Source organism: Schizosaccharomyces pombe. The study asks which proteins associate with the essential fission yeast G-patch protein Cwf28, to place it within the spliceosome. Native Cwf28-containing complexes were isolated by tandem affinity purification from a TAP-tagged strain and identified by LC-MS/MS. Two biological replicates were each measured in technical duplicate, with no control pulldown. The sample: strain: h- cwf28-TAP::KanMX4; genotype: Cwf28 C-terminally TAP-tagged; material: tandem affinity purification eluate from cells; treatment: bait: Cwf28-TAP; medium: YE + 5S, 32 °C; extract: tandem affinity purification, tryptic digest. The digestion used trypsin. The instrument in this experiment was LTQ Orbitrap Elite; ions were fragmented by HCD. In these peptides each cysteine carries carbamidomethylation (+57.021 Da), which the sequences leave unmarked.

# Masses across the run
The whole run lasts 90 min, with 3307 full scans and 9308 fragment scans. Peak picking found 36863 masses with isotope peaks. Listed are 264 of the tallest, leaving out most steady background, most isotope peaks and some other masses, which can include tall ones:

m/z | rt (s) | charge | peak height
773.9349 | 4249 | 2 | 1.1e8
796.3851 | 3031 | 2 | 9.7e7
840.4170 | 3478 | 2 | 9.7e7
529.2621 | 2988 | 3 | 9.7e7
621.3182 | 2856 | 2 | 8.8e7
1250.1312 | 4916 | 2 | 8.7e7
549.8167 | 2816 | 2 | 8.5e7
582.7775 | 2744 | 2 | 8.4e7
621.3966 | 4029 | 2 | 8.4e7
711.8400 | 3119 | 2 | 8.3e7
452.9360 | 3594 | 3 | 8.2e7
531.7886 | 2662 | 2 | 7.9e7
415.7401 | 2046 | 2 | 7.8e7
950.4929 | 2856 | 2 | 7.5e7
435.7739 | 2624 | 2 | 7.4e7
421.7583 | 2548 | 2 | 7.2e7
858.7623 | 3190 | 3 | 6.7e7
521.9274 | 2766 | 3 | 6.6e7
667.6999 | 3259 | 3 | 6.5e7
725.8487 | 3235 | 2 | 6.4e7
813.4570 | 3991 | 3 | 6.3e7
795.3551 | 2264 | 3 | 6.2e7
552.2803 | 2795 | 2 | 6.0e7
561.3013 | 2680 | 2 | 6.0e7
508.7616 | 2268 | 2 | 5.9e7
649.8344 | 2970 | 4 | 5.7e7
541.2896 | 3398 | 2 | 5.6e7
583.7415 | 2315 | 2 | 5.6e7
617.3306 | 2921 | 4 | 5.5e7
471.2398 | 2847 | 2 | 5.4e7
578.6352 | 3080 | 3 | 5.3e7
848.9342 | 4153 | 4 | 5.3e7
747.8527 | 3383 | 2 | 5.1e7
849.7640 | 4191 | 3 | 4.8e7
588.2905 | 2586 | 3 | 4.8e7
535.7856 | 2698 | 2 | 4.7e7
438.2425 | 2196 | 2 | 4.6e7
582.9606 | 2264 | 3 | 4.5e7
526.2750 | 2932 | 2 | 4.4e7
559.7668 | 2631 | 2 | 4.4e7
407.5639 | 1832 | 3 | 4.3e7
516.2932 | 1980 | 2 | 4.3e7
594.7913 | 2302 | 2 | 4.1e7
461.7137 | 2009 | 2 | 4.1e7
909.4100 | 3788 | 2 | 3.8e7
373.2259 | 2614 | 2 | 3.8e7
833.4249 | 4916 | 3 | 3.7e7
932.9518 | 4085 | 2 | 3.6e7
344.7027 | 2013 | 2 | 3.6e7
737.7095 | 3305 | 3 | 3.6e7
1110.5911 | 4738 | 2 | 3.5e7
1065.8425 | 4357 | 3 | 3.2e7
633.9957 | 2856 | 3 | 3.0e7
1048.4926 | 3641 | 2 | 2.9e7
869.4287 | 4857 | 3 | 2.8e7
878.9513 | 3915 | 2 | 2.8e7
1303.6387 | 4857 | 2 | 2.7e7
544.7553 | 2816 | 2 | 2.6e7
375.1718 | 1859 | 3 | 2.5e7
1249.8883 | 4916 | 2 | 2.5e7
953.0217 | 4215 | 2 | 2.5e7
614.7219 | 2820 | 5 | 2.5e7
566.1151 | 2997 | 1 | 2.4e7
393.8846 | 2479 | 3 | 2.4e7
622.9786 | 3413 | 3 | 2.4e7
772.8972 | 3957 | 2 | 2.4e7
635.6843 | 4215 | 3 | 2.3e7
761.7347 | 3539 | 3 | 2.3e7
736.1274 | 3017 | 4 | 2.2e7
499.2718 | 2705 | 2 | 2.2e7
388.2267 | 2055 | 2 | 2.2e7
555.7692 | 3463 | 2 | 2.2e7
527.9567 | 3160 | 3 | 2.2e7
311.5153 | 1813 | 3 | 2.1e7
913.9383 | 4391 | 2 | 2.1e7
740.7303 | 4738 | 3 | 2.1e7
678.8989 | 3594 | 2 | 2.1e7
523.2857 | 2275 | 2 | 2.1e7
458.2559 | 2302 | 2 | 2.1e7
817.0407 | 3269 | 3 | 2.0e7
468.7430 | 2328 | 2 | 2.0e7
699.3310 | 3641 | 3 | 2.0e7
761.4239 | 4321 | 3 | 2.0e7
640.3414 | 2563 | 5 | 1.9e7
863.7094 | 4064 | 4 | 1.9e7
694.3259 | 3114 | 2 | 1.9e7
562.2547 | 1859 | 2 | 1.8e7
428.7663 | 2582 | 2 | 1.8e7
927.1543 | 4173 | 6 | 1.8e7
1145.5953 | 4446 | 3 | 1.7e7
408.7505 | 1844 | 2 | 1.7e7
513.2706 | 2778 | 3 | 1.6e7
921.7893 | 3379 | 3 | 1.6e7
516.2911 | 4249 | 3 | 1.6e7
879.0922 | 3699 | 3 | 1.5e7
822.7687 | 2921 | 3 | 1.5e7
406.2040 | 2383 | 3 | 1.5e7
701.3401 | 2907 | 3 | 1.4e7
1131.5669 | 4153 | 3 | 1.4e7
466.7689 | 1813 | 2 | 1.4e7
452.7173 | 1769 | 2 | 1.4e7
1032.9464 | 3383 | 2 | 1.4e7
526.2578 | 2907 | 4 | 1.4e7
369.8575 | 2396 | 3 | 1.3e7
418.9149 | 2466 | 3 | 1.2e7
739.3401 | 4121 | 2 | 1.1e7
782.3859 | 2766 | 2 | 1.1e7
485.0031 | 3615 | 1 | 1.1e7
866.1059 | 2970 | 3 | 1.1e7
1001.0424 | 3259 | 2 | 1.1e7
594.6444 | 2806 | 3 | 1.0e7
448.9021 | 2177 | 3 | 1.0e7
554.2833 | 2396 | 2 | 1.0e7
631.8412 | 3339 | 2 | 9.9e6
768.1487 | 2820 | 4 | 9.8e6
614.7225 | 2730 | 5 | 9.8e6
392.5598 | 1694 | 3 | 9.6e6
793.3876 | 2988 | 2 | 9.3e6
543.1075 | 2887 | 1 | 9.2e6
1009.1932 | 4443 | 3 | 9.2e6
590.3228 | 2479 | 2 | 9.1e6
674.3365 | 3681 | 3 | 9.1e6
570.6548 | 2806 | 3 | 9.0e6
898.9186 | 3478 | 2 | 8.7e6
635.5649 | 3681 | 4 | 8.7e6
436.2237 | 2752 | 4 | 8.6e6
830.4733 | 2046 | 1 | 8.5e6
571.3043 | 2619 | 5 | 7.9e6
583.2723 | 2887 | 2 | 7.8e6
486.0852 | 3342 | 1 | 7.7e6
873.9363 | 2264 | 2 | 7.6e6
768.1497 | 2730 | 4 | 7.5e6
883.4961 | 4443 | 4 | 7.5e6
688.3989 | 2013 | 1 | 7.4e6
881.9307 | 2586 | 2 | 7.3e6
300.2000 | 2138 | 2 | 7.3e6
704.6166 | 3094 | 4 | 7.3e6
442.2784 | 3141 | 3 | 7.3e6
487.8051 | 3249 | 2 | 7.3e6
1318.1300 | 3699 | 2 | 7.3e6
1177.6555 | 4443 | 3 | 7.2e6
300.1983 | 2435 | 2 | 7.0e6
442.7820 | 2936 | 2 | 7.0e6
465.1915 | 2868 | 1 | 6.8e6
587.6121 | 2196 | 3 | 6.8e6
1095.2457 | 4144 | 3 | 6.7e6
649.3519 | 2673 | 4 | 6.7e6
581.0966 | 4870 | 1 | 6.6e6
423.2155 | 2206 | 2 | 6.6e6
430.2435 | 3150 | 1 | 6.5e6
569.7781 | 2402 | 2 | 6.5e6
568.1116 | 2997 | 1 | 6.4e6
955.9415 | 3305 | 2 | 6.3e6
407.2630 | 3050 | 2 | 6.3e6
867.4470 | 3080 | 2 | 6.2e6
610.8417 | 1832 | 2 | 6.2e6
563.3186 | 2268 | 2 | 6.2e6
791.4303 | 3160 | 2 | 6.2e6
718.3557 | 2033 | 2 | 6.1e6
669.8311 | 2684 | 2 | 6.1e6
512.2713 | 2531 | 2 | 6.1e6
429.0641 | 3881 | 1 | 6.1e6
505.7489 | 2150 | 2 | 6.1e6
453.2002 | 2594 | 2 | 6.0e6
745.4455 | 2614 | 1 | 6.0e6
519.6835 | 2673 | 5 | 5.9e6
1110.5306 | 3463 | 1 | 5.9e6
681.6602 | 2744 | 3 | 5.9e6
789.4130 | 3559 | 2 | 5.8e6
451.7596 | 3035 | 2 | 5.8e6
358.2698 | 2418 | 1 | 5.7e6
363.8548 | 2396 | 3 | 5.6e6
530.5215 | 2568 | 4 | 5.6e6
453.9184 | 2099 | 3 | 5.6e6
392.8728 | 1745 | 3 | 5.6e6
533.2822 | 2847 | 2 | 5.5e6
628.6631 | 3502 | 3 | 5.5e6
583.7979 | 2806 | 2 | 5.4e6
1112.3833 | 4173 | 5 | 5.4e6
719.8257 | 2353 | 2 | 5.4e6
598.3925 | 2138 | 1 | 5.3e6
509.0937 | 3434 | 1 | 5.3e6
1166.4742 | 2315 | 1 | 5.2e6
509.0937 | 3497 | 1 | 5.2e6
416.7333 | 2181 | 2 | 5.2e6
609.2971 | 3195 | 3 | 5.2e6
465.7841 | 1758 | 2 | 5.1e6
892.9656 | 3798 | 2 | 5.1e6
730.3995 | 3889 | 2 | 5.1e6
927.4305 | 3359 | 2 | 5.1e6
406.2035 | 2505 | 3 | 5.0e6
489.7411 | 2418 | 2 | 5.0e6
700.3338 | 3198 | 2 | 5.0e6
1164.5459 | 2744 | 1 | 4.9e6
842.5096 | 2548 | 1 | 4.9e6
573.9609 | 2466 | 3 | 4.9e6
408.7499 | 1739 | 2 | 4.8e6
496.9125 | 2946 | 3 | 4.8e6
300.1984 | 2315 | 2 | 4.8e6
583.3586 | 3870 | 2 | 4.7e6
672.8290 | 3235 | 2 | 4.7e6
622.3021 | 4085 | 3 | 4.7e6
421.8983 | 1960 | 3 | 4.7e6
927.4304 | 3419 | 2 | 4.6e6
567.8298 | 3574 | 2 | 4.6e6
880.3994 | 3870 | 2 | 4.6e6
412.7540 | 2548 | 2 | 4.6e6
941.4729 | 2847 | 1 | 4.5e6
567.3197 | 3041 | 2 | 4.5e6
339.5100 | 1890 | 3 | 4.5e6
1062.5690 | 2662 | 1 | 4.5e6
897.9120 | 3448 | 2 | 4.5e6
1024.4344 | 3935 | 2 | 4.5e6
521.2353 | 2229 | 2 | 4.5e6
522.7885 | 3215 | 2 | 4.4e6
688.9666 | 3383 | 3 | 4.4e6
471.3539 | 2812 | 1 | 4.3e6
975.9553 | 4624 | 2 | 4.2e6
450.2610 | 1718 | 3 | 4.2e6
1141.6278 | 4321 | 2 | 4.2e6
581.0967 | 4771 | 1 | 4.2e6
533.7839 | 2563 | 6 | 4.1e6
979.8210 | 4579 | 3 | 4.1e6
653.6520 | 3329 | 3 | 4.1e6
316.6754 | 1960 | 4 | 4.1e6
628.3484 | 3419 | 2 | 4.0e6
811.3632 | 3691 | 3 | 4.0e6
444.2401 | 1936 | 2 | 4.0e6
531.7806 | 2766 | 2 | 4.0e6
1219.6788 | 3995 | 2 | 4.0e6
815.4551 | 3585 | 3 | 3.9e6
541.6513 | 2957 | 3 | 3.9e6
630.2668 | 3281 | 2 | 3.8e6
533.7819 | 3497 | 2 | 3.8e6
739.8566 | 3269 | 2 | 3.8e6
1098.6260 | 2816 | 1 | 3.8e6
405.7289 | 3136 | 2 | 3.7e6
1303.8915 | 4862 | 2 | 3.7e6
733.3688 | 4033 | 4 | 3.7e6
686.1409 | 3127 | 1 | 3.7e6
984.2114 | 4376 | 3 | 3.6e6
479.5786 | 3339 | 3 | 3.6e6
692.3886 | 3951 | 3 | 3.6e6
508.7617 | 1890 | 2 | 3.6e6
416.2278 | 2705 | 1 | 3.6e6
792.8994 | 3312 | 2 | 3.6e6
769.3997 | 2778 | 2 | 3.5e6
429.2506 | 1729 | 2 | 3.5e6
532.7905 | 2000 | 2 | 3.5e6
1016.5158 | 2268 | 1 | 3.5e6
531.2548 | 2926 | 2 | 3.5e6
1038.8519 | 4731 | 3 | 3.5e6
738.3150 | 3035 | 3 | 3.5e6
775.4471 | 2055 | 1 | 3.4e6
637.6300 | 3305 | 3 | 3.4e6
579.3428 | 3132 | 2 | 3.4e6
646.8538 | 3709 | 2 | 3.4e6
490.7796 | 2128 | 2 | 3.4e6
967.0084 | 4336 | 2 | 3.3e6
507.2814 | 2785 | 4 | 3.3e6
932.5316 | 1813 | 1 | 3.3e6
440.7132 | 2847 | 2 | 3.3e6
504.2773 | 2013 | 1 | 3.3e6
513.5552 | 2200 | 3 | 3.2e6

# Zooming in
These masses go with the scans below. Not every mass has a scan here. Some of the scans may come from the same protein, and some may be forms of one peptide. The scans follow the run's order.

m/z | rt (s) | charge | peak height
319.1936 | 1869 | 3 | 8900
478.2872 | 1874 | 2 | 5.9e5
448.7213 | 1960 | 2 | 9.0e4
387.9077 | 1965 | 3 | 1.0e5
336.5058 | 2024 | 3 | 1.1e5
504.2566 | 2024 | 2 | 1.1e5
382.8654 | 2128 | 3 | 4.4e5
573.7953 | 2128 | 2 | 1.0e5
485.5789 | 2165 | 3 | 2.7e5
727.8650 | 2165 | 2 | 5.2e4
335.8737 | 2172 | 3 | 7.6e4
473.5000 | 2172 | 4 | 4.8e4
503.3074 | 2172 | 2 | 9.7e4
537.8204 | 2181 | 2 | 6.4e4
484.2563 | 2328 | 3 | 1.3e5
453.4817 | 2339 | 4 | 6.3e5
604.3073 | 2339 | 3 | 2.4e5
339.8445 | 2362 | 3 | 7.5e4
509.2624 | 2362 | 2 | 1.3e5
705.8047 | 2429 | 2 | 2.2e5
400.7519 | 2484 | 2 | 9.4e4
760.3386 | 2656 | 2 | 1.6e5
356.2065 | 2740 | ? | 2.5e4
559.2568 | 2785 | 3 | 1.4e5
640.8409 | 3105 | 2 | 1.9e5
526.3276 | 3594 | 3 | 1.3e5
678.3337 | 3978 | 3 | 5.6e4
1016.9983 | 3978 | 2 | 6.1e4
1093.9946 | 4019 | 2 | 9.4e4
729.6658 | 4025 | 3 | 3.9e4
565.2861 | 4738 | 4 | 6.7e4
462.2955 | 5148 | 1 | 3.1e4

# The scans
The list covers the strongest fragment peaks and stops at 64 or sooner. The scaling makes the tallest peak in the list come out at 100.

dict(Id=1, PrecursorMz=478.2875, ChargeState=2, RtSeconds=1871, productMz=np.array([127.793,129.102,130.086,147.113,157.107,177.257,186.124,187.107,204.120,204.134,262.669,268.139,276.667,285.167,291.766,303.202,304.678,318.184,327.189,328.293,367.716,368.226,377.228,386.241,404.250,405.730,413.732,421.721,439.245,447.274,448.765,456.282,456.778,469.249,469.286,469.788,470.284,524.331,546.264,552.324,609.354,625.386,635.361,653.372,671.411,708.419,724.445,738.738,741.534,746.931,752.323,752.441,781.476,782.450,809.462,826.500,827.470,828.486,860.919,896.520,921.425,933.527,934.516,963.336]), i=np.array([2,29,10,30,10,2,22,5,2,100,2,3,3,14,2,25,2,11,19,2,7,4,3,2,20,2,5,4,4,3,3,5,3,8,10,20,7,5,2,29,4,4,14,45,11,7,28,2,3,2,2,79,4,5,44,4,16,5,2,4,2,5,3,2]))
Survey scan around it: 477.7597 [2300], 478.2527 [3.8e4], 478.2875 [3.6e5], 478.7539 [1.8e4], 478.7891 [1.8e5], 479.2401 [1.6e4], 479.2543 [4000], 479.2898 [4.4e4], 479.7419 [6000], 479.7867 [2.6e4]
Identified fragments:
147.113,y1 +K
204.134,y2 +G
303.202,y3 +V
404.250,y4 +T
671.411,y7 +PGI
285.167,b2 +RQ
439.245,b4 +PG
552.324,b5 +I
276.667,b5²⁺
653.372,b6 +T
327.189,b6²⁺
752.441,b7 +V
809.462,b8 +G
129.102,y1-H2O
130.086,y1-NH3
186.124,y2-H2O
187.107,y2-NH3
386.241,y4-H2O
268.139,b2-NH3
635.361,b6-H2O
318.184,b6-H2O²⁺
367.716,b7-H2O²⁺
524.331,a5
724.445,a7
469.286,p-H2O²⁺
Ranking:
- RQPGITVGK (0.99)

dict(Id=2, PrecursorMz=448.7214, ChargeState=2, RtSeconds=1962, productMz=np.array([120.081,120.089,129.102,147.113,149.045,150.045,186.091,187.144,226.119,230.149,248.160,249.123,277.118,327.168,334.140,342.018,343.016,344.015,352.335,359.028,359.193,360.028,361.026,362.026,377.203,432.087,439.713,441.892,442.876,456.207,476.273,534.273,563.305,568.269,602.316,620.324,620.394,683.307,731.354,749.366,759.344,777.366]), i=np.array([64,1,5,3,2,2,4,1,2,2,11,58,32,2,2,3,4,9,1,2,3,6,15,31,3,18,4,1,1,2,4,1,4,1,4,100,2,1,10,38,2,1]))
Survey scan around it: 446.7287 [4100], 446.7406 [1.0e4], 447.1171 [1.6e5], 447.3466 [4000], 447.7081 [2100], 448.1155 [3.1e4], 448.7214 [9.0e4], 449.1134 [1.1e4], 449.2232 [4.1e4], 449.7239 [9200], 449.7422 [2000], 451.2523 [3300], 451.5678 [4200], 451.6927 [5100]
Identified fragments:
147.113,y1 +K
248.160,y2 +T
377.203,y3 +E
476.273,y4 +V
563.305,y5 +S
620.324,y6 +G
749.366,y7 +E
277.118,b2 +FE
334.140,b3 +G
129.102,y1-H2O
230.149,y2-H2O
359.193,y3-H2O
602.316,y6-H2O
731.354,y7-H2O
249.123,a2
439.713,p-H2O²⁺
120.081,imm F
Ranking:
- FEGSVETK (0.99)

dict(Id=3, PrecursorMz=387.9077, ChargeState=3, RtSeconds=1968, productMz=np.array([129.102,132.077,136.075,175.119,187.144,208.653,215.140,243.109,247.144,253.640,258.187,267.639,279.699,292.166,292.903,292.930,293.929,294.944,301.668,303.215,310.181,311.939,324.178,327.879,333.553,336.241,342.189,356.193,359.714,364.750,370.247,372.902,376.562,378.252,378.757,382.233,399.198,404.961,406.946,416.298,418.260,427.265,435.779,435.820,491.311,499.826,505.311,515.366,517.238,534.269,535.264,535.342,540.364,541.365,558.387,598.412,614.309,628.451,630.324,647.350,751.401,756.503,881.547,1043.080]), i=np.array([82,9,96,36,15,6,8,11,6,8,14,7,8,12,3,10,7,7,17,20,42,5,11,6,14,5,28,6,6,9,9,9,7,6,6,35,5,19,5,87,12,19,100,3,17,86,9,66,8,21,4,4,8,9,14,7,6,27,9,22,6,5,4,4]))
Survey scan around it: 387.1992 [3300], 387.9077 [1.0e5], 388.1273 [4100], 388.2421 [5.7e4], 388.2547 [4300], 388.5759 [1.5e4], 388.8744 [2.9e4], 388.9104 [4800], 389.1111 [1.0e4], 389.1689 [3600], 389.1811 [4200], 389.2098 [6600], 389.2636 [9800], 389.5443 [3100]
Identified fragments:
175.119,y1 +R
303.215,y2 +K
416.298,y3 +L
208.653,y3²⁺
515.366,y4 +V
258.187,y4²⁺
628.451,y5 +L
756.503,y6 +Q
378.757,y6²⁺
435.779,y7²⁺ +N
499.826,y8²⁺ +K
333.553,y8³⁺
292.166,b2 +YK
534.269,b4 +NQ
267.639,b4²⁺
647.350,b5 +L
324.178,b5²⁺
370.247,y6-NH3²⁺
427.265,y7-NH3²⁺
491.311,y8-NH3²⁺
517.238,b4-NH3
630.324,b5-NH3
382.233,p-NH3³⁺
243.109,internal NQ
356.193,internal NQL
136.075,imm Y
Ranking:
- YKNQLVLKR (0.99)

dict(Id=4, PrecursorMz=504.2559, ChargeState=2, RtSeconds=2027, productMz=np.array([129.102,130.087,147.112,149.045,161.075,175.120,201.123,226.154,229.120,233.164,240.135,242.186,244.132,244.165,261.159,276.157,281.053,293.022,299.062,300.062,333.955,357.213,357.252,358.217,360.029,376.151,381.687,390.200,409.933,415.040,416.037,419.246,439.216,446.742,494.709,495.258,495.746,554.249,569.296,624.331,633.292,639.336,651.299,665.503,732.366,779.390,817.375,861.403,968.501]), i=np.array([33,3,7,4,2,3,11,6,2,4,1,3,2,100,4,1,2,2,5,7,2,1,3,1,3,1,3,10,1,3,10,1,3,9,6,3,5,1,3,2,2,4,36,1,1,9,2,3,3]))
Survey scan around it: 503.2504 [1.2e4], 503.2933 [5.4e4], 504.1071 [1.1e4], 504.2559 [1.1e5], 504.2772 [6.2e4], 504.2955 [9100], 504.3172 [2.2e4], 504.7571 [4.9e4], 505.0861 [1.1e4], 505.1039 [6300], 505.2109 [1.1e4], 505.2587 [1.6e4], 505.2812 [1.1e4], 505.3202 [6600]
Identified fragments:
147.112,y1 +K
276.157,y2 +E
439.216,y3 +Y
554.249,y4 +D
651.299,y5 +P
779.390,y6 +K
390.200,y6²⁺
446.742,y7²⁺ +L
229.120,b2 +DL
357.213,b3 +K
569.296,b5 +PD
732.366,b6 +Y
861.403,b7 +E
129.102,y1-H2O
130.087,y1-NH3
633.292,y5-H2O
381.687,y6-NH3²⁺
201.123,a2
495.258,p-H2O²⁺
495.746,p-NH3²⁺
376.151,internal PDY
Ranking:
- DLKPDYEK (0.99)

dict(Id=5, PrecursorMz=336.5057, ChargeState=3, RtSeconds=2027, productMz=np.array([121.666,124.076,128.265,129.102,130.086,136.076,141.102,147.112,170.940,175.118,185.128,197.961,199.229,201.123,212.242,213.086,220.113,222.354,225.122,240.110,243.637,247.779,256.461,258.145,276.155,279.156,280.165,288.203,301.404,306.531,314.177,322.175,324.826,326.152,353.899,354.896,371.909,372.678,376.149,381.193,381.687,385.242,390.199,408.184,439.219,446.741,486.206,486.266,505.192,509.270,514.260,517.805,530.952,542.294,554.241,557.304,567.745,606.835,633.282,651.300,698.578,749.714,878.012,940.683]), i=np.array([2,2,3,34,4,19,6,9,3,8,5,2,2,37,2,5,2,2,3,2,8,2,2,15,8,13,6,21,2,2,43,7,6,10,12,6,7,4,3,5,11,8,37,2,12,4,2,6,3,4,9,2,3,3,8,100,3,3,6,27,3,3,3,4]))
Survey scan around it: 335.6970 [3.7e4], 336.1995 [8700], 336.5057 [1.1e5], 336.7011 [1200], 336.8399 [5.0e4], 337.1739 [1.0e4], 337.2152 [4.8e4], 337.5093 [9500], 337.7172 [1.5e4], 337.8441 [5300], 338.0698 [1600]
The same neutral mass as scan 4, in a different charge state and at about the same time. The peaks in common include scan 4's y1, y2, y3, y4, y5, y6²⁺ and y7²⁺.
Identified fragments:
147.112,y1 +K
276.155,y2 +E
439.219,y3 +Y
220.113,y3²⁺
554.241,y4 +D
651.300,y5 +P
326.152,y5²⁺
390.199,y6²⁺ +K
446.741,y7²⁺ +L
129.102,y1-H2O
130.086,y1-NH3
258.145,y2-H2O
633.282,y5-H2O
381.193,y6-H2O²⁺
381.687,y6-NH3²⁺
201.123,a2
376.149,internal PDY
505.192,internal PDYE
136.076,imm Y
Ranking:
- DLKPDYEK (0.99)

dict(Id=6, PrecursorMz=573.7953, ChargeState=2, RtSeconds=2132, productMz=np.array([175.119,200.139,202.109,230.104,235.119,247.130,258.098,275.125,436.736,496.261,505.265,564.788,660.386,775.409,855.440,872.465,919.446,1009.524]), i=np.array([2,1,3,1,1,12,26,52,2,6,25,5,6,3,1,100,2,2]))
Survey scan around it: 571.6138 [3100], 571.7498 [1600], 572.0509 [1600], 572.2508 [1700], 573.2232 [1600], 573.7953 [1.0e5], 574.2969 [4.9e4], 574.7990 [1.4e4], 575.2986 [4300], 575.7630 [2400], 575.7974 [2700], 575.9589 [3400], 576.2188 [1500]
Identified fragments:
175.119,y1 +R
660.386,y5
775.409,y6 +D
872.465,y7 +P
436.736,y7²⁺
1009.524,y8 +H
505.265,y8²⁺
275.125,b2 +HH
855.440,y7-NH3
496.261,y8-H2O²⁺
247.130,a2
564.788,p-H2O²⁺
235.119,internal HP
Ranking:
- HHPDLVLCR (0.99)

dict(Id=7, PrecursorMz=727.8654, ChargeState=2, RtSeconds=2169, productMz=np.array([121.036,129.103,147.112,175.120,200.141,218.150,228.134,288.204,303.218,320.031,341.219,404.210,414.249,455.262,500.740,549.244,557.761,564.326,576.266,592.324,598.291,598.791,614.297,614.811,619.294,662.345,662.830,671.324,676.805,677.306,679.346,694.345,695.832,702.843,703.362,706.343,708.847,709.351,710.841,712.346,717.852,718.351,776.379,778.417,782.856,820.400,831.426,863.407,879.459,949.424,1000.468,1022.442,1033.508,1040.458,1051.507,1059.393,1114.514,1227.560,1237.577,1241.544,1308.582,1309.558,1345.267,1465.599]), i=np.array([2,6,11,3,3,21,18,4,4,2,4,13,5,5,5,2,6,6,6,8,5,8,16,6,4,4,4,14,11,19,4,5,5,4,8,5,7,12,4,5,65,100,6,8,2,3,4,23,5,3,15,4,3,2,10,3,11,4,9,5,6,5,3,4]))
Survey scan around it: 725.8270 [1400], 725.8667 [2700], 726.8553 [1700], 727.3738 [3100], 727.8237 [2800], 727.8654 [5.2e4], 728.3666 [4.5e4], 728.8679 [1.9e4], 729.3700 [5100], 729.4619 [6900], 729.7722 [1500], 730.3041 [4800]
Identified fragments:
147.112,y1 +K
218.150,y2 +A
404.210,y4 +GE
576.266,y6 +GD
677.306,y7 +T
776.379,y8 +V
863.407,y9 +S
1000.468,y10 +H
500.740,y10²⁺
1114.514,y11 +N
557.761,y11²⁺
614.297,y12²⁺ +L
671.324,y13²⁺ +N
228.134,b2 +LN
341.219,b3 +L
455.262,b4 +N
592.324,b5 +H
679.346,b6 +S
778.417,b7 +V
879.459,b8 +T
1051.507,b10 +GD
1237.577,b12 +GE
619.294,b12²⁺
129.103,y1-H2O
549.244,y11-NH3²⁺
1033.508,b10-H2O
200.141,a2
564.326,a5
Ranking:
- LNLNHSVTGDGEAK (0.99)

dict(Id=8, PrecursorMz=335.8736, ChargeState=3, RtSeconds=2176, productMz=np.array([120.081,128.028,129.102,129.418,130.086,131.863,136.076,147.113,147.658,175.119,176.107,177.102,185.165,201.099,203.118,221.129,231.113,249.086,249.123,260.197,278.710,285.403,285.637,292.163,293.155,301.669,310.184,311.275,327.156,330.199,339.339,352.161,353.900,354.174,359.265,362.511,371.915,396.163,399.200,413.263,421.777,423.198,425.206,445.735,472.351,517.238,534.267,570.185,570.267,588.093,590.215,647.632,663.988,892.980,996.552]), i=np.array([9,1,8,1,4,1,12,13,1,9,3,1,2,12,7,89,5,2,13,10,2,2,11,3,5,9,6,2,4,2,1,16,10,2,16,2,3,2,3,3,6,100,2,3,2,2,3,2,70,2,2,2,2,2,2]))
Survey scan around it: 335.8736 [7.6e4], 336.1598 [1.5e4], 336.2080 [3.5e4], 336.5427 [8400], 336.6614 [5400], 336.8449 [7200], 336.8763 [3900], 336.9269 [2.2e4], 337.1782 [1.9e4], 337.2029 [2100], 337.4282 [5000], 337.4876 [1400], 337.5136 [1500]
Against scan 3, this peptide measures about 156.10 Da lighter. Recurring here: that scan's b2 and b4. Shifted by that mass, divided by the ion's charge: scan 3's y2 to 147.113 (y1 here), y3 to 260.197 (y2 here), y4 to 359.265 (y3 here), y5 to 472.351 (y4 here), y8²⁺ to 421.777 (y7²⁺ here).
Identified fragments:
147.113,y1 +K
260.197,y2 +L
359.265,y3 +V
472.351,y4 +L
421.777,y7²⁺ +KNQ
292.163,b2 +YK
534.267,b4 +NQ
129.102,y1-H2O
130.086,y1-NH3
413.263,y7-NH3²⁺
517.238,b4-NH3
330.199,p-NH3³⁺
136.076,imm Y
Ranking:
- YKNQLVLK (0.90)

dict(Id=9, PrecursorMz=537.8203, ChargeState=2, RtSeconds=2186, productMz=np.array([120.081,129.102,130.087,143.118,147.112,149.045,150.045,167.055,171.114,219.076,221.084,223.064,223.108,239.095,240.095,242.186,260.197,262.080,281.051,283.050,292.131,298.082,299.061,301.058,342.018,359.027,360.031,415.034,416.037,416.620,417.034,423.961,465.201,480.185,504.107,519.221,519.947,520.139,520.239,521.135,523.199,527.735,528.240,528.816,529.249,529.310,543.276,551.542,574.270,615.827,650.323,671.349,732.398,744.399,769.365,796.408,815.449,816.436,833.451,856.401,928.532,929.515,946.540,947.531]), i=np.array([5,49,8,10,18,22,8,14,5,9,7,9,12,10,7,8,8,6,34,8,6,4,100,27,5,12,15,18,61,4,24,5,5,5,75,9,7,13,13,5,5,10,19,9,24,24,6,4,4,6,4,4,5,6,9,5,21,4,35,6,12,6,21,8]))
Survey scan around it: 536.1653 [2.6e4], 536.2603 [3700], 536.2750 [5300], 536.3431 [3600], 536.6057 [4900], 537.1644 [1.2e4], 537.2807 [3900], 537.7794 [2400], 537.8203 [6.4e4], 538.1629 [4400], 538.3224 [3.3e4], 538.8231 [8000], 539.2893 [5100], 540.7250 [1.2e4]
Identified fragments:
147.112,y1 +K
260.197,y2 +I
732.398,y7
833.451,y8 +T
946.540,y9 +L
242.186,b2 +KL
744.399,b7
815.449,b8 +A
928.532,b9 +I
129.102,y1-H2O
130.087,y1-NH3
816.436,y8-NH3
929.515,y9-NH3
528.816,p-H2O²⁺
529.310,p-NH3²⁺
Ranking:
- KLTCAAVAIK (0.99)

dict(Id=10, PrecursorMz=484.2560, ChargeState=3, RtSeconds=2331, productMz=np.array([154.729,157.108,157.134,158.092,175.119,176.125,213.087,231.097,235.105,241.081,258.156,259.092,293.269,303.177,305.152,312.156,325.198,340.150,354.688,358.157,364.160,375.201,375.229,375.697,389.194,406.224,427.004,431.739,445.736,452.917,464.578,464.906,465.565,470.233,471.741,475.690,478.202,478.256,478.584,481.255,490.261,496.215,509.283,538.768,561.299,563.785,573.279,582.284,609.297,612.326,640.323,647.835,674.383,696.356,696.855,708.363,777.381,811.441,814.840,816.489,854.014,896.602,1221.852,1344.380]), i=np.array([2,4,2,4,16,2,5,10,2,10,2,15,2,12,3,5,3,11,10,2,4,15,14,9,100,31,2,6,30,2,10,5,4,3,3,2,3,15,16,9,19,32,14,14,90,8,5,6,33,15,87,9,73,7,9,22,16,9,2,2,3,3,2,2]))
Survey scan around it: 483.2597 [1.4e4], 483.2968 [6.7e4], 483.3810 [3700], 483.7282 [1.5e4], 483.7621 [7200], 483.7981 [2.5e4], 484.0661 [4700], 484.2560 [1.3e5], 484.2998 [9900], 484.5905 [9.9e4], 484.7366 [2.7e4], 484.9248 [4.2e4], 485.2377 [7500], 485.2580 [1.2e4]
Identified fragments:
175.119,y1 +R
490.261,y4 +DSI
561.299,y5 +A
674.383,y6 +L
811.441,y7 +H
406.224,y7²⁺
471.741,y8²⁺ +M
563.785,y10²⁺ +PS
647.835,y12²⁺ +PA
325.198,b3 +RPA
509.283,b5 +PS
640.323,b6 +M
777.381,b7 +H
389.194,b7²⁺
445.736,b8²⁺ +L
481.255,b9²⁺ +A
538.768,b10²⁺ +D
582.284,b11²⁺ +S
157.108,y1-H2O
158.092,y1-NH3
573.279,b11-H2O²⁺
612.326,a6
478.256,p-H2O³⁺
478.584,p-NH3³⁺
Ranking:
- RPAPSMHLADSIR (0.99)

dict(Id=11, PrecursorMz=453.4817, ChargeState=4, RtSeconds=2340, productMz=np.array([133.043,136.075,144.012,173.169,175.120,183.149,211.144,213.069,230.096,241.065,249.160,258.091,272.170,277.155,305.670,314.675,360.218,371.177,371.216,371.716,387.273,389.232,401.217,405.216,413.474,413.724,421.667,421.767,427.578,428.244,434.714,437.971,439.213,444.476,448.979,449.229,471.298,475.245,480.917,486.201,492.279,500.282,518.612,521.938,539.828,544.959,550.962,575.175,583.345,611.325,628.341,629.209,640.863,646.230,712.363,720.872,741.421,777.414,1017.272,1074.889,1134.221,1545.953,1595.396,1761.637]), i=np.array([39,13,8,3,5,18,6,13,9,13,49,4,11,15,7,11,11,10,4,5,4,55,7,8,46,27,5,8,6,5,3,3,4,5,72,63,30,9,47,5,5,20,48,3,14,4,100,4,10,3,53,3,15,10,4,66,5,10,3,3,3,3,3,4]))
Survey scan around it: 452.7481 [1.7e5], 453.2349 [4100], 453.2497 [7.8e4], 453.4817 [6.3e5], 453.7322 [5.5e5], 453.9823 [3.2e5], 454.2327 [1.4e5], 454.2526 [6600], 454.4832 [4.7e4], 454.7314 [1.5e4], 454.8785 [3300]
Identified fragments:
175.120,y1 +R
387.273,y3 +LV
421.767,y7²⁺
471.298,y8²⁺ +V
539.828,y9²⁺ +H
360.218,y9³⁺
583.345,y10²⁺ +S
389.232,y10³⁺
640.863,y11²⁺ +D
427.578,y11³⁺
720.872,y12²⁺ +C
480.917,y12³⁺
777.414,y13²⁺ +I
518.612,y13³⁺
550.962,y14³⁺ +P
413.474,y14⁴⁺
258.091,b2 +CP
371.177,b3 +I
646.230,b5 +CD
712.363,y12-NH3²⁺
133.043,a1
230.096,a2
448.979,p-H2O⁴⁺
449.229,p-NH3⁴⁺
183.149,internal PI-CO
211.144,internal PI
486.201,internal PICD
413.724,y14⁴⁺ iso1
Ranking:
- CPICDSHVRPTTLVR (0.99)

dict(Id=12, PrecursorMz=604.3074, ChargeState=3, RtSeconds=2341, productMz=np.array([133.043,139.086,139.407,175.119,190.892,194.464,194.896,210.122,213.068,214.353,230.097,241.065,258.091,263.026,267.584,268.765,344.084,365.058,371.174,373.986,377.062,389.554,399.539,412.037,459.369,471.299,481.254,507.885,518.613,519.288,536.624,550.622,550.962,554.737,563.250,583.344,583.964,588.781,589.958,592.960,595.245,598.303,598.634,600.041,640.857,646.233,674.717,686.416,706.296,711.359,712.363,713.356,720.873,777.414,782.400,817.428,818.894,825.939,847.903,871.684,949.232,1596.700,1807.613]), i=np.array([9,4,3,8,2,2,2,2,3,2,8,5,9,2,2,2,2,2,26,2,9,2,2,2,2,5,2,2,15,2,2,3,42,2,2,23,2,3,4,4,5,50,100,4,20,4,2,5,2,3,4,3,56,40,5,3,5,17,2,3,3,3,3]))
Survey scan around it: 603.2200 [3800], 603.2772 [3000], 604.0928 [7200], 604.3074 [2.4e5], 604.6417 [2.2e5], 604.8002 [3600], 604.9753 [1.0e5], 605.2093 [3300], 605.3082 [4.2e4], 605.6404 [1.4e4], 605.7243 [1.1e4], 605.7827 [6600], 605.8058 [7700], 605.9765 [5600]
Same neutral mass as scan 11, at another charge and at about the same time. Shared peaks include scan 11's y1, y8²⁺, y10²⁺, y11²⁺, y12²⁺, y13²⁺, y13³⁺ and y14³⁺.
Identified fragments:
175.119,y1 +R
686.416,y6
471.299,y8²⁺ +VR
583.344,y10²⁺ +SH
640.857,y11²⁺ +D
720.873,y12²⁺ +C
777.414,y13²⁺ +I
518.613,y13³⁺
825.939,y14²⁺ +P
550.962,y14³⁺
258.091,b2 +CP
371.174,b3 +I
646.233,b5 +CD
563.250,b9²⁺
818.894,b14²⁺
712.363,y12-NH3²⁺
817.428,y14-NH3²⁺
554.737,b9-NH3²⁺
133.043,a1
230.097,a2
598.303,p-H2O³⁺
598.634,p-NH3³⁺
Ranking:
- CPICDSHVRPTTLVR (0.99)

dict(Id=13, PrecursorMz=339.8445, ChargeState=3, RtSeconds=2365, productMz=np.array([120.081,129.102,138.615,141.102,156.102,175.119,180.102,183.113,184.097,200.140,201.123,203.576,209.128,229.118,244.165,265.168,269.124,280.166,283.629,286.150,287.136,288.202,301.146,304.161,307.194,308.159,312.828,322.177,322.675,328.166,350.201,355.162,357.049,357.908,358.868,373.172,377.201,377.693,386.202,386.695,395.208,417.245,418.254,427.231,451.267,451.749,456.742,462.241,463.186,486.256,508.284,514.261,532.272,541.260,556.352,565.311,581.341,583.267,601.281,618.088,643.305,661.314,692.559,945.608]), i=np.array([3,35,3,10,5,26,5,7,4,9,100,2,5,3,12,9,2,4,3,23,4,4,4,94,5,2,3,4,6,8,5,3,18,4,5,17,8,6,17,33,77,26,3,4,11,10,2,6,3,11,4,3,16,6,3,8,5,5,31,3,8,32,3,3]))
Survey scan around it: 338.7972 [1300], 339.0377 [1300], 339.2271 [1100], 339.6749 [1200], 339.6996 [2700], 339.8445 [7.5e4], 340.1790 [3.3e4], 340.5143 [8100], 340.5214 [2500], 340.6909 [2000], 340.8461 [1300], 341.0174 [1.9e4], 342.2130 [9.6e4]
Identified fragments:
175.119,y1 +R
304.161,y2 +E
417.245,y3 +L
209.128,y3²⁺
532.272,y4 +D
661.314,y5 +E
395.208,y6²⁺ +K
451.749,y7²⁺ +I
229.118,b2 +DI
486.256,b4 +KE
601.281,b5 +D
301.146,b5²⁺
286.150,y2-H2O
287.136,y2-NH3
514.261,y4-H2O
643.305,y5-H2O
386.202,y6-H2O²⁺
386.695,y6-NH3²⁺
583.267,b5-H2O
201.123,a2
355.162,internal KED-H2O
373.172,internal KED
Ranking:
- DIKEDLER (0.99)

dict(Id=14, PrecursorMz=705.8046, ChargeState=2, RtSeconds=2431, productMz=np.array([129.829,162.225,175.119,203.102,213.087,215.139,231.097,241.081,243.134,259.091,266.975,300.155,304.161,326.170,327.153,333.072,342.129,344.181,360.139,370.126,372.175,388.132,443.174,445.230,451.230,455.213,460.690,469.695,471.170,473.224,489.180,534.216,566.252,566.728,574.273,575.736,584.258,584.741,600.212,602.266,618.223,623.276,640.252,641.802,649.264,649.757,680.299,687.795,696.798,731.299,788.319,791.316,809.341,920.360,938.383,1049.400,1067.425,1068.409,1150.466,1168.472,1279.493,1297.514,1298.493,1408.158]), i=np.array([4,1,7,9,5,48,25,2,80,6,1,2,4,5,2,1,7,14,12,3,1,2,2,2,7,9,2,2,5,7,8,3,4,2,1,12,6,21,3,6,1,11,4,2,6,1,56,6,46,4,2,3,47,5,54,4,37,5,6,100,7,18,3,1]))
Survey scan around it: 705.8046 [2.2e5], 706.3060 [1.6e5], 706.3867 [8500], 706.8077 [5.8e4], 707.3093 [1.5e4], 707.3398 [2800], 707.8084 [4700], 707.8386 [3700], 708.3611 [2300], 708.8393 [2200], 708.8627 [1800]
Identified fragments:
175.119,y1 +R
304.161,y2 +E
451.230,y3 +F
566.252,y4 +D
623.276,y5 +G
680.299,y6 +G
809.341,y7 +E
938.383,y8 +E
469.695,y8²⁺
1067.425,y9 +E
534.216,y9²⁺
1168.472,y10 +T
584.741,y10²⁺
1297.514,y11 +E
649.264,y11²⁺
243.134,b2 +IE
344.181,b3 +T
473.224,b4 +E
602.266,b5 +E
460.690,y8-H2O²⁺
1150.466,y10-H2O
575.736,y10-H2O²⁺
640.252,y11-H2O²⁺
326.170,b3-H2O
455.213,b4-H2O
584.258,b5-H2O
215.139,a2
445.230,a4
574.273,a5
696.798,p-H2O²⁺
203.102,internal ET-CO
213.087,internal ET-H2O
231.097,internal ET
241.081,internal EE-H2O
259.091,internal EE
342.129,internal ETE-H2O
360.139,internal ETE
370.126,internal EEE-H2O
388.132,internal EEE
489.180,internal ETEE
Ranking:
- IETEEEGGDFER (0.99)

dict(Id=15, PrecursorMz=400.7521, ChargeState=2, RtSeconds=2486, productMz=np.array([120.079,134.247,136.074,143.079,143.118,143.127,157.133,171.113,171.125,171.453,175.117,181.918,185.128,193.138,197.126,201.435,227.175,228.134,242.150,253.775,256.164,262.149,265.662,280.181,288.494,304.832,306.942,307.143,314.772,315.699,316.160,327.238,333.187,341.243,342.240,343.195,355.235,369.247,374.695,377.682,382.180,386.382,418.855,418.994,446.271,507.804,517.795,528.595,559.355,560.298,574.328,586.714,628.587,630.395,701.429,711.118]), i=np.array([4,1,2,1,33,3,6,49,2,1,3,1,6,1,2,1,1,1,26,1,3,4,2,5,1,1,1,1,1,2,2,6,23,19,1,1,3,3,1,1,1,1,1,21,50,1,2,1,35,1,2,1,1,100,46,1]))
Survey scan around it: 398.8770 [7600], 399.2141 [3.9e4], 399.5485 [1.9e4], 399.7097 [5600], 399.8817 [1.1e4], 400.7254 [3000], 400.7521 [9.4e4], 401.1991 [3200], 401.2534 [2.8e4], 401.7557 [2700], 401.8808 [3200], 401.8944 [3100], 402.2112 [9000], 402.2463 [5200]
Identified fragments:
175.117,y1 +R
262.149,y2 +S
333.187,y3 +A
446.271,y4 +L
559.355,y5 +L
280.181,y5²⁺
630.395,y6 +A
315.699,y6²⁺
701.429,y7 +A
171.113,b2 +VA
242.150,b3 +A
355.235,b4 +L
316.160,y3-NH3
143.118,a2
327.238,a4
143.079,internal AA
157.133,internal AL-CO
185.128,internal AL
227.175,internal LL
256.164,internal AAL
369.247,internal AALL
Ranking:
- VAALLASR (0.99)

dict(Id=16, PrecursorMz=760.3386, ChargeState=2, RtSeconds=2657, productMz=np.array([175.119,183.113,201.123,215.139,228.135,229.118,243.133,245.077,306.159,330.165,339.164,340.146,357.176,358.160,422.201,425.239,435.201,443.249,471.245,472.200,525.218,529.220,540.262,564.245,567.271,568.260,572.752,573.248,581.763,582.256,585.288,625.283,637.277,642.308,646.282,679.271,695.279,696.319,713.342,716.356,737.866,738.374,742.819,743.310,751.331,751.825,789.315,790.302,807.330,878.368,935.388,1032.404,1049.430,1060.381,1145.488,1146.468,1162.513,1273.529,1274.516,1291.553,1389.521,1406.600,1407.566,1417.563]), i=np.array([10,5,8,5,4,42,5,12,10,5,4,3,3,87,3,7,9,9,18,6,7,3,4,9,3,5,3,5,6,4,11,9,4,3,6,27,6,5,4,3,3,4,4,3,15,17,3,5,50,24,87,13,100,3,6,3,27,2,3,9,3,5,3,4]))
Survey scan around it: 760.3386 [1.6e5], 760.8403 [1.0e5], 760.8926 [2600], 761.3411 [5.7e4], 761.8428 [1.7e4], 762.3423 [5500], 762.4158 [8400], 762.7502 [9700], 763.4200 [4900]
Identified fragments:
175.119,y1 +R
306.159,y2 +M
435.201,y3 +E
564.245,y4 +E
679.271,y5 +D
807.330,y6 +Q
878.368,y7 +A
935.388,y8 +G
1049.430,y9 +N
525.218,y9²⁺
1162.513,y10 +L
581.763,y10²⁺
1291.553,y11 +E
646.282,y11²⁺
229.118,b2 +LD
358.160,b3 +E
471.245,b4 +L
585.288,b5 +N
642.308,b6 +G
713.342,b7 +A
789.315,y6-H2O
790.302,y6-NH3
1032.404,y9-NH3
1145.488,y10-NH3
572.752,y10-H2O²⁺
573.248,y10-NH3²⁺
637.277,y11-H2O²⁺
695.279,y12-NH3²⁺
340.146,b3-H2O
567.271,b5-H2O
568.260,b5-NH3
625.283,b6-NH3
696.319,b7-NH3
201.123,a2
330.165,a3
443.249,a4
751.331,p-H2O²⁺
751.825,p-NH3²⁺
215.139,internal EL-CO
228.135,internal LN
243.133,internal EL
245.077,internal DE
339.164,internal ELN-H2O
357.176,internal ELN
472.200,internal DELN
Ranking:
- LDELNGAQDEEMR (0.99)

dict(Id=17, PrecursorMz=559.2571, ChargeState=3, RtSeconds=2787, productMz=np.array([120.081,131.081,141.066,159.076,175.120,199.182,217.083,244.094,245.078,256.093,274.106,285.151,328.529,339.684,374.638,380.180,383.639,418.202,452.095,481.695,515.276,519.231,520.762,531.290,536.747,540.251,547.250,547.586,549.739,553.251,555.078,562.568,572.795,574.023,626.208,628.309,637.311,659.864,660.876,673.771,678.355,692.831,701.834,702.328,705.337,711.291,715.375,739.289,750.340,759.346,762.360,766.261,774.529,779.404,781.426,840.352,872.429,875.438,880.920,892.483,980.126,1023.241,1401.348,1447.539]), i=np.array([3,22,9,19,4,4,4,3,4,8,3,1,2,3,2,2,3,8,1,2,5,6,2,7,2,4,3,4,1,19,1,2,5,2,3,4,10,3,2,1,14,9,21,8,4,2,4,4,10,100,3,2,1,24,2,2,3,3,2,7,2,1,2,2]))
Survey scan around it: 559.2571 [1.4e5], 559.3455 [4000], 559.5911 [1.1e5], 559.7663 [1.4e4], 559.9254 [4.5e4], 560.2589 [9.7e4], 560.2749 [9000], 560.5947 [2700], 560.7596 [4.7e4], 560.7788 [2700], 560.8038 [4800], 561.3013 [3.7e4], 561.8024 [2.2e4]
Identified fragments:
175.120,y1 +R
418.202,y3 +NE
531.290,y4 +I
678.355,y5 +F
339.684,y5²⁺
779.404,y6 +T
892.483,y7 +I
515.276,y8²⁺ +H
572.795,y9²⁺ +D
637.311,y10²⁺ +E
701.834,y11²⁺ +E
759.346,y12²⁺ +D
540.251,y13³⁺ +T
159.076,b2 +GT
274.106,b3 +D
628.309,y10-H2O²⁺
692.831,y11-H2O²⁺
750.340,y12-H2O²⁺
141.066,b2-H2O
256.093,b3-H2O
766.261,b7-H2O
383.639,b7-H2O²⁺
131.081,a2
553.251,p-H2O³⁺
217.083,internal TD
244.094,internal NE
245.078,internal DE
120.081,imm F
Ranking:
- GTDEEDHITFINER (0.99)

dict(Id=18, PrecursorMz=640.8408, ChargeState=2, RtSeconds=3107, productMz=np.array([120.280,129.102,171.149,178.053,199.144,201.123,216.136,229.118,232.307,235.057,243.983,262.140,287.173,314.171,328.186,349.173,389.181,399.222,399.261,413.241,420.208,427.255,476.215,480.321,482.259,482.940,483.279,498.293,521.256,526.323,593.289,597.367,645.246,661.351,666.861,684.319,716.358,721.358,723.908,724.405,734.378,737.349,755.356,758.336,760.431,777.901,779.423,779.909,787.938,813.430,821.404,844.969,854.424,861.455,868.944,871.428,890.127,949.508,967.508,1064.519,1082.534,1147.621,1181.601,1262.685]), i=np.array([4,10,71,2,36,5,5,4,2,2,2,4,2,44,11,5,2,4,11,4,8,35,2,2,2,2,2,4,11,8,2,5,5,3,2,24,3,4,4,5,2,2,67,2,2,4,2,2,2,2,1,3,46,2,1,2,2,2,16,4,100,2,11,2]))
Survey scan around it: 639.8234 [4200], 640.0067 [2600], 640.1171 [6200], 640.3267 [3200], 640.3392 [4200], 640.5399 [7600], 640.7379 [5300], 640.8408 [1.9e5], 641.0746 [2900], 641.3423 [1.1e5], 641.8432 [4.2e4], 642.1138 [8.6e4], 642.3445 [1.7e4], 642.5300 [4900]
Identified fragments:
262.140,y2 +KD
349.173,y3 +S
420.208,y4 +A
521.256,y5 +T
684.319,y6 +Y
755.356,y7 +A
854.424,y8 +V
967.508,y9 +L
1082.534,y10 +D
1181.601,y11 +V
199.144,b2 +VV
314.171,b3 +D
427.255,b4 +L
526.323,b5 +V
760.431,b7 +AY
737.349,y7-H2O
1064.519,y10-H2O
171.149,a2
399.261,a4
201.123,internal DL-CO
216.136,internal SK
229.118,internal DL
287.173,internal ASK
328.186,internal VDL
399.222,internal DLVA
Ranking:
- VVDLVAYTASKD (0.99)

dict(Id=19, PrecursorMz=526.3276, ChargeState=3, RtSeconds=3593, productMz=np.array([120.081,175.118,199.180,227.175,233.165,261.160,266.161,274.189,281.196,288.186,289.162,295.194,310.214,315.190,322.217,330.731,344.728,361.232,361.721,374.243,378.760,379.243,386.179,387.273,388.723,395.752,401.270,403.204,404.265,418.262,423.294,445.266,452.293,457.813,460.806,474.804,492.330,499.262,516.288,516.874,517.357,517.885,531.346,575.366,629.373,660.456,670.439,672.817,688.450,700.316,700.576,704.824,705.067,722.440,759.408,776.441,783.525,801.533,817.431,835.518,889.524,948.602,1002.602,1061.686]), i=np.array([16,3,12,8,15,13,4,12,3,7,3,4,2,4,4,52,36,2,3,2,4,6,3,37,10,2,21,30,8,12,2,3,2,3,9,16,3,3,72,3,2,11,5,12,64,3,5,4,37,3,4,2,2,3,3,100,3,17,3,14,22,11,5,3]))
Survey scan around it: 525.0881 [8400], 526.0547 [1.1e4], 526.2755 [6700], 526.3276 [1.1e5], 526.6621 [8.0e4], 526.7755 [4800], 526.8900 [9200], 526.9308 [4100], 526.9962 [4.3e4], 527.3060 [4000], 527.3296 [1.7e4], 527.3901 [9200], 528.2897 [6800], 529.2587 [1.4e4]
Identified fragments:
175.118,y1 +R
289.162,y2 +N
403.204,y3 +N
516.288,y4 +L
629.373,y5 +L
315.190,y5²⁺
776.441,y6 +F
388.723,y6²⁺
889.524,y7 +I
445.266,y7²⁺
1002.602,y8 +L
266.161,b2 +HK
379.243,b3 +L
575.366,b5 +PV
288.186,b5²⁺
688.450,b6 +L
344.728,b6²⁺
801.533,b7 +I
401.270,b7²⁺
948.602,b8 +F
474.804,b8²⁺
1061.686,b9 +L
531.346,b9²⁺
386.179,y3-NH3
499.262,y4-NH3
759.408,y6-NH3
361.232,b3-H2O
670.439,b6-H2O
783.525,b7-H2O
660.456,a6
199.180,internal LI-CO
227.175,internal LI
233.165,internal IF-CO
261.160,internal IF
310.214,internal LPV
374.243,internal LIF
423.294,internal LPVL
120.081,imm F
Ranking:
- HKLPVLIFLLNNR (0.99)

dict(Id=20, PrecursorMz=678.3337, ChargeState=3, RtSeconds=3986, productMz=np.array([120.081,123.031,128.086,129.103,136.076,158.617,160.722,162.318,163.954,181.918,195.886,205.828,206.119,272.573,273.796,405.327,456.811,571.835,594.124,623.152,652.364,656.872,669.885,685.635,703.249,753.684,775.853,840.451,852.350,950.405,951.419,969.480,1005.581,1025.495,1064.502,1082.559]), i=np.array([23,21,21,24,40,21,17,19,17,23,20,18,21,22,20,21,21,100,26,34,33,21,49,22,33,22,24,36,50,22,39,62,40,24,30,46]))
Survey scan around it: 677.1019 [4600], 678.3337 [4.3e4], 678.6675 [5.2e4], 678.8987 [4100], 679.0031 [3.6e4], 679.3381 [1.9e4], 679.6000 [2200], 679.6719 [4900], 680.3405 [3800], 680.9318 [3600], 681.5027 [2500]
Identified fragments:
652.364,y6
840.451,y8 +ST
969.480,y9 +E
852.350,b8
951.419,b9 +V
1064.502,b10 +I
129.103,y1-H2O
120.081,imm F
136.076,imm Y
Ranking:
- WSASGAEYVIESTGVFTTK (0.90)

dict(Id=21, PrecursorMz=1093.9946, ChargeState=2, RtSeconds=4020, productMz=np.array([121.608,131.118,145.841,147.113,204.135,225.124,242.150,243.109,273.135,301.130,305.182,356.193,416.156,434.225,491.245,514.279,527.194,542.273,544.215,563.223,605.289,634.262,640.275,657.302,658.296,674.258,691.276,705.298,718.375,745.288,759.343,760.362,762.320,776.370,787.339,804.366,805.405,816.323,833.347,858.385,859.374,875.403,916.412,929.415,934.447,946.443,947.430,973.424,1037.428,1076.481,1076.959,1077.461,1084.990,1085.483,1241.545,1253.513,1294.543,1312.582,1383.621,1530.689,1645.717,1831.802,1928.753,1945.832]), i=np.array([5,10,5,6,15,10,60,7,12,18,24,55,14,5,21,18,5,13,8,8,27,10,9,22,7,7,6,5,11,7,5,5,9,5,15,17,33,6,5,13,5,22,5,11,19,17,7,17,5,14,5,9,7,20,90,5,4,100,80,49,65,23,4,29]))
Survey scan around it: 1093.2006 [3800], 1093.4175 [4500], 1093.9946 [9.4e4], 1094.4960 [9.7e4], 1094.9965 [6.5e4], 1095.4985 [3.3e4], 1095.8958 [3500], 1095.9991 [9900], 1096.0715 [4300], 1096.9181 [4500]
Identified fragments:
147.113,y1 +K
204.135,y2 +G
305.182,y3 +T
434.225,y4 +E
491.245,y5 +G
605.289,y6 +N
718.375,y7 +L
805.405,y8 +S
934.447,y9 +E
1241.545,y11 +FC
1312.582,y12 +A
1383.621,y13 +A
1530.689,y14 +F
1645.717,y15 +D
1831.802,y16 +W
1945.832,y17 +N
973.424,y17²⁺
242.150,b2 +IQ
356.193,b3 +N
542.273,b4 +W
657.302,b5 +D
804.366,b6 +F
875.403,b7 +A
946.443,b8 +A
1077.461,y10-NH3
225.124,b2-NH3
640.275,b5-NH3
787.339,b6-NH3
858.385,b7-NH3
929.415,b8-NH3
1076.481,b9-NH3
514.279,a4
776.370,a6
1084.990,p-H2O²⁺
1085.483,p-NH3²⁺
243.109,internal QN
273.135,internal NW-CO
301.130,internal NW
416.156,internal NWD
544.215,internal QNWD
563.223,internal NWDF
Ranking:
- IQNWDFAAFCESLNGETGK (0.99)

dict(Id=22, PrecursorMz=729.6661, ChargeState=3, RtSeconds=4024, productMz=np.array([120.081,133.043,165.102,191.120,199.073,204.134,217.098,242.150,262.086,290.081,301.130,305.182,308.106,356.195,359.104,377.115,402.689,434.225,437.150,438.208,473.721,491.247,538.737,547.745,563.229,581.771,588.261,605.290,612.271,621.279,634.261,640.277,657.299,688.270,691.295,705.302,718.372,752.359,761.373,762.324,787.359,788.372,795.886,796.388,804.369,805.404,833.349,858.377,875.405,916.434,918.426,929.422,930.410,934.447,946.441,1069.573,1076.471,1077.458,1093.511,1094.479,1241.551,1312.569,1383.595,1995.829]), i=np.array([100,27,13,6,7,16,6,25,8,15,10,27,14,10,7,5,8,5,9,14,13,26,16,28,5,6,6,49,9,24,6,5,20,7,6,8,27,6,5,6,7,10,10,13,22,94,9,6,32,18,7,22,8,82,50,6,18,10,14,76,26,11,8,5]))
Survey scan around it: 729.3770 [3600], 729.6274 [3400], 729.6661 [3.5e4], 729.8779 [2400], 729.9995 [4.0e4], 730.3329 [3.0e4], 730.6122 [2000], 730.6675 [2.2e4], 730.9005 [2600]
The same neutral mass as scan 21, in a different charge state and at about the same time. Shared peaks include that scan's y3, y4, y5, y6, y7, y8, y9 and y11.
Identified fragments:
204.134,y2 +GK
305.182,y3 +T
434.225,y4 +E
491.247,y5 +G
605.290,y6 +N
718.372,y7 +L
805.404,y8 +S
934.447,y9 +E
1094.479,y10 +C
547.745,y10²⁺
1241.551,y11 +F
621.279,y11²⁺
242.150,b2 +IQ
356.195,b3 +N
657.299,b5 +WD
804.369,b6 +F
875.405,b7 +A
946.441,b8 +A
1093.511,b9 +F
588.261,y6-NH3
788.372,y8-NH3
916.434,y9-H2O
1077.458,y10-NH3
538.737,y10-H2O²⁺
612.271,y11-H2O²⁺
640.277,b5-NH3
858.377,b7-NH3
929.422,b8-NH3
1076.471,b9-NH3
262.086,internal CE-CO
290.081,internal CE
301.130,internal NW
308.106,internal FC
359.104,internal CES-H2O
377.115,internal CES
437.150,internal FCE
563.229,internal NWDF
120.081,imm F
133.043,imm C(cam)
Ranking:
- IQNWDFAAFCESLNGETGK (0.99)

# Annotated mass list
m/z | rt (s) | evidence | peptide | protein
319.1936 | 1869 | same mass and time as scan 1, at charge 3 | RQPGITVGK | ini1
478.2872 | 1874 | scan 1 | RQPGITVGK | ini1
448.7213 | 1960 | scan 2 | FEGSVETK | gpd3
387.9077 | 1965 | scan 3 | YKNQLVLKR | rpl42
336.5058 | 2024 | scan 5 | DLKPDYEK | syf2
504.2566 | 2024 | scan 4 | DLKPDYEK | syf2
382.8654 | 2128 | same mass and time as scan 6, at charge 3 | HHPDLVLCR | ini1
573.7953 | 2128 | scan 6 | HHPDLVLCR | ini1
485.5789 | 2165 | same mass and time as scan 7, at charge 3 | LNLNHSVTGDGEAK | cip2
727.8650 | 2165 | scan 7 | LNLNHSVTGDGEAK | cip2
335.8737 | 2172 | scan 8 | YKNQLVLK | rpl42
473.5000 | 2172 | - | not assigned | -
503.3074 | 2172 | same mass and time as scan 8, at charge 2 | YKNQLVLK | rpl42
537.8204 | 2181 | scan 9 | KLTCAAVAIK | pdc101
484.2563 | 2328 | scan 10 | RPAPSMHLADSIR | cip2
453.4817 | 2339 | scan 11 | CPICDSHVRPTTLVR | ini1
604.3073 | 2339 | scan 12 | CPICDSHVRPTTLVR | ini1
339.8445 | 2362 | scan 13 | DIKEDLER | syf2
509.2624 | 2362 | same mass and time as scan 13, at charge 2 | DIKEDLER | syf2
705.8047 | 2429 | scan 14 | IETEEEGGDFER | syf2
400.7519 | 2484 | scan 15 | VAALLASR | cip2
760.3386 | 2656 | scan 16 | LDELNGAQDEEMR | cip2
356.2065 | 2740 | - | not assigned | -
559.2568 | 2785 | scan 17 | GTDEEDHITFINER | syf2
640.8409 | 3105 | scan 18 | VVDLVAYTASKD | gpd3
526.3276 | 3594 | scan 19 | HKLPVLIFLLNNR | pdc101
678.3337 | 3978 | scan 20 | WSASGAEYVIESTGVFTTK | gpd3
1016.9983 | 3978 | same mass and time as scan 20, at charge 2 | WSASGAEYVIESTGVFTTK | gpd3
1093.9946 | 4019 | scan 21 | IQNWDFAAFCESLNGETGK | pdc101
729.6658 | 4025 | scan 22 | IQNWDFAAFCESLNGETGK | pdc101
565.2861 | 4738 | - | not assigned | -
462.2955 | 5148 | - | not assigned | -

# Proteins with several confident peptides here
- Scans 1, 6, 11 and 12: 3 peptides of Pre-mRNA-splicing factor ini1 (ini1, Q9UTB8). These scans cover residues 4-21 and 30-44 of its 117 residues.
- Scans 2, 18 and 20: 3 peptides of Glyceraldehyde-3-phosphate dehydrogenase 2 (gpd3, O43026). These scans cover residues 56-63, 87-105 and 324-335 of its 335 residues.
- Scans 3 and 8: 2 peptides of Large ribosomal subunit protein eL42 (rpl42, Q9UTI8). These scans cover residues 79-87 of its 106 residues.
- Scans 4, 5, 13, 14 and 17: 4 peptides of Pre-mRNA-splicing factor syf2 (syf2, O59733). These scans cover residues 64-75, 122-129, 187-200 and 218-225 of its 229 residues.
- Scans 7, 10, 15 and 16: 4 peptides of RNA-binding post-transcriptional regulator cip2 (cip2, Q09868). These scans cover residues 50-62, 391-412 and 488-500 of its 576 residues.
- Scans 9, 19, 21 and 22: 3 peptides of Probable pyruvate decarboxylase Pdc101 (pdc101, Q92345). These scans cover residues 136-145, 462-474 and 490-508 of its 569 residues.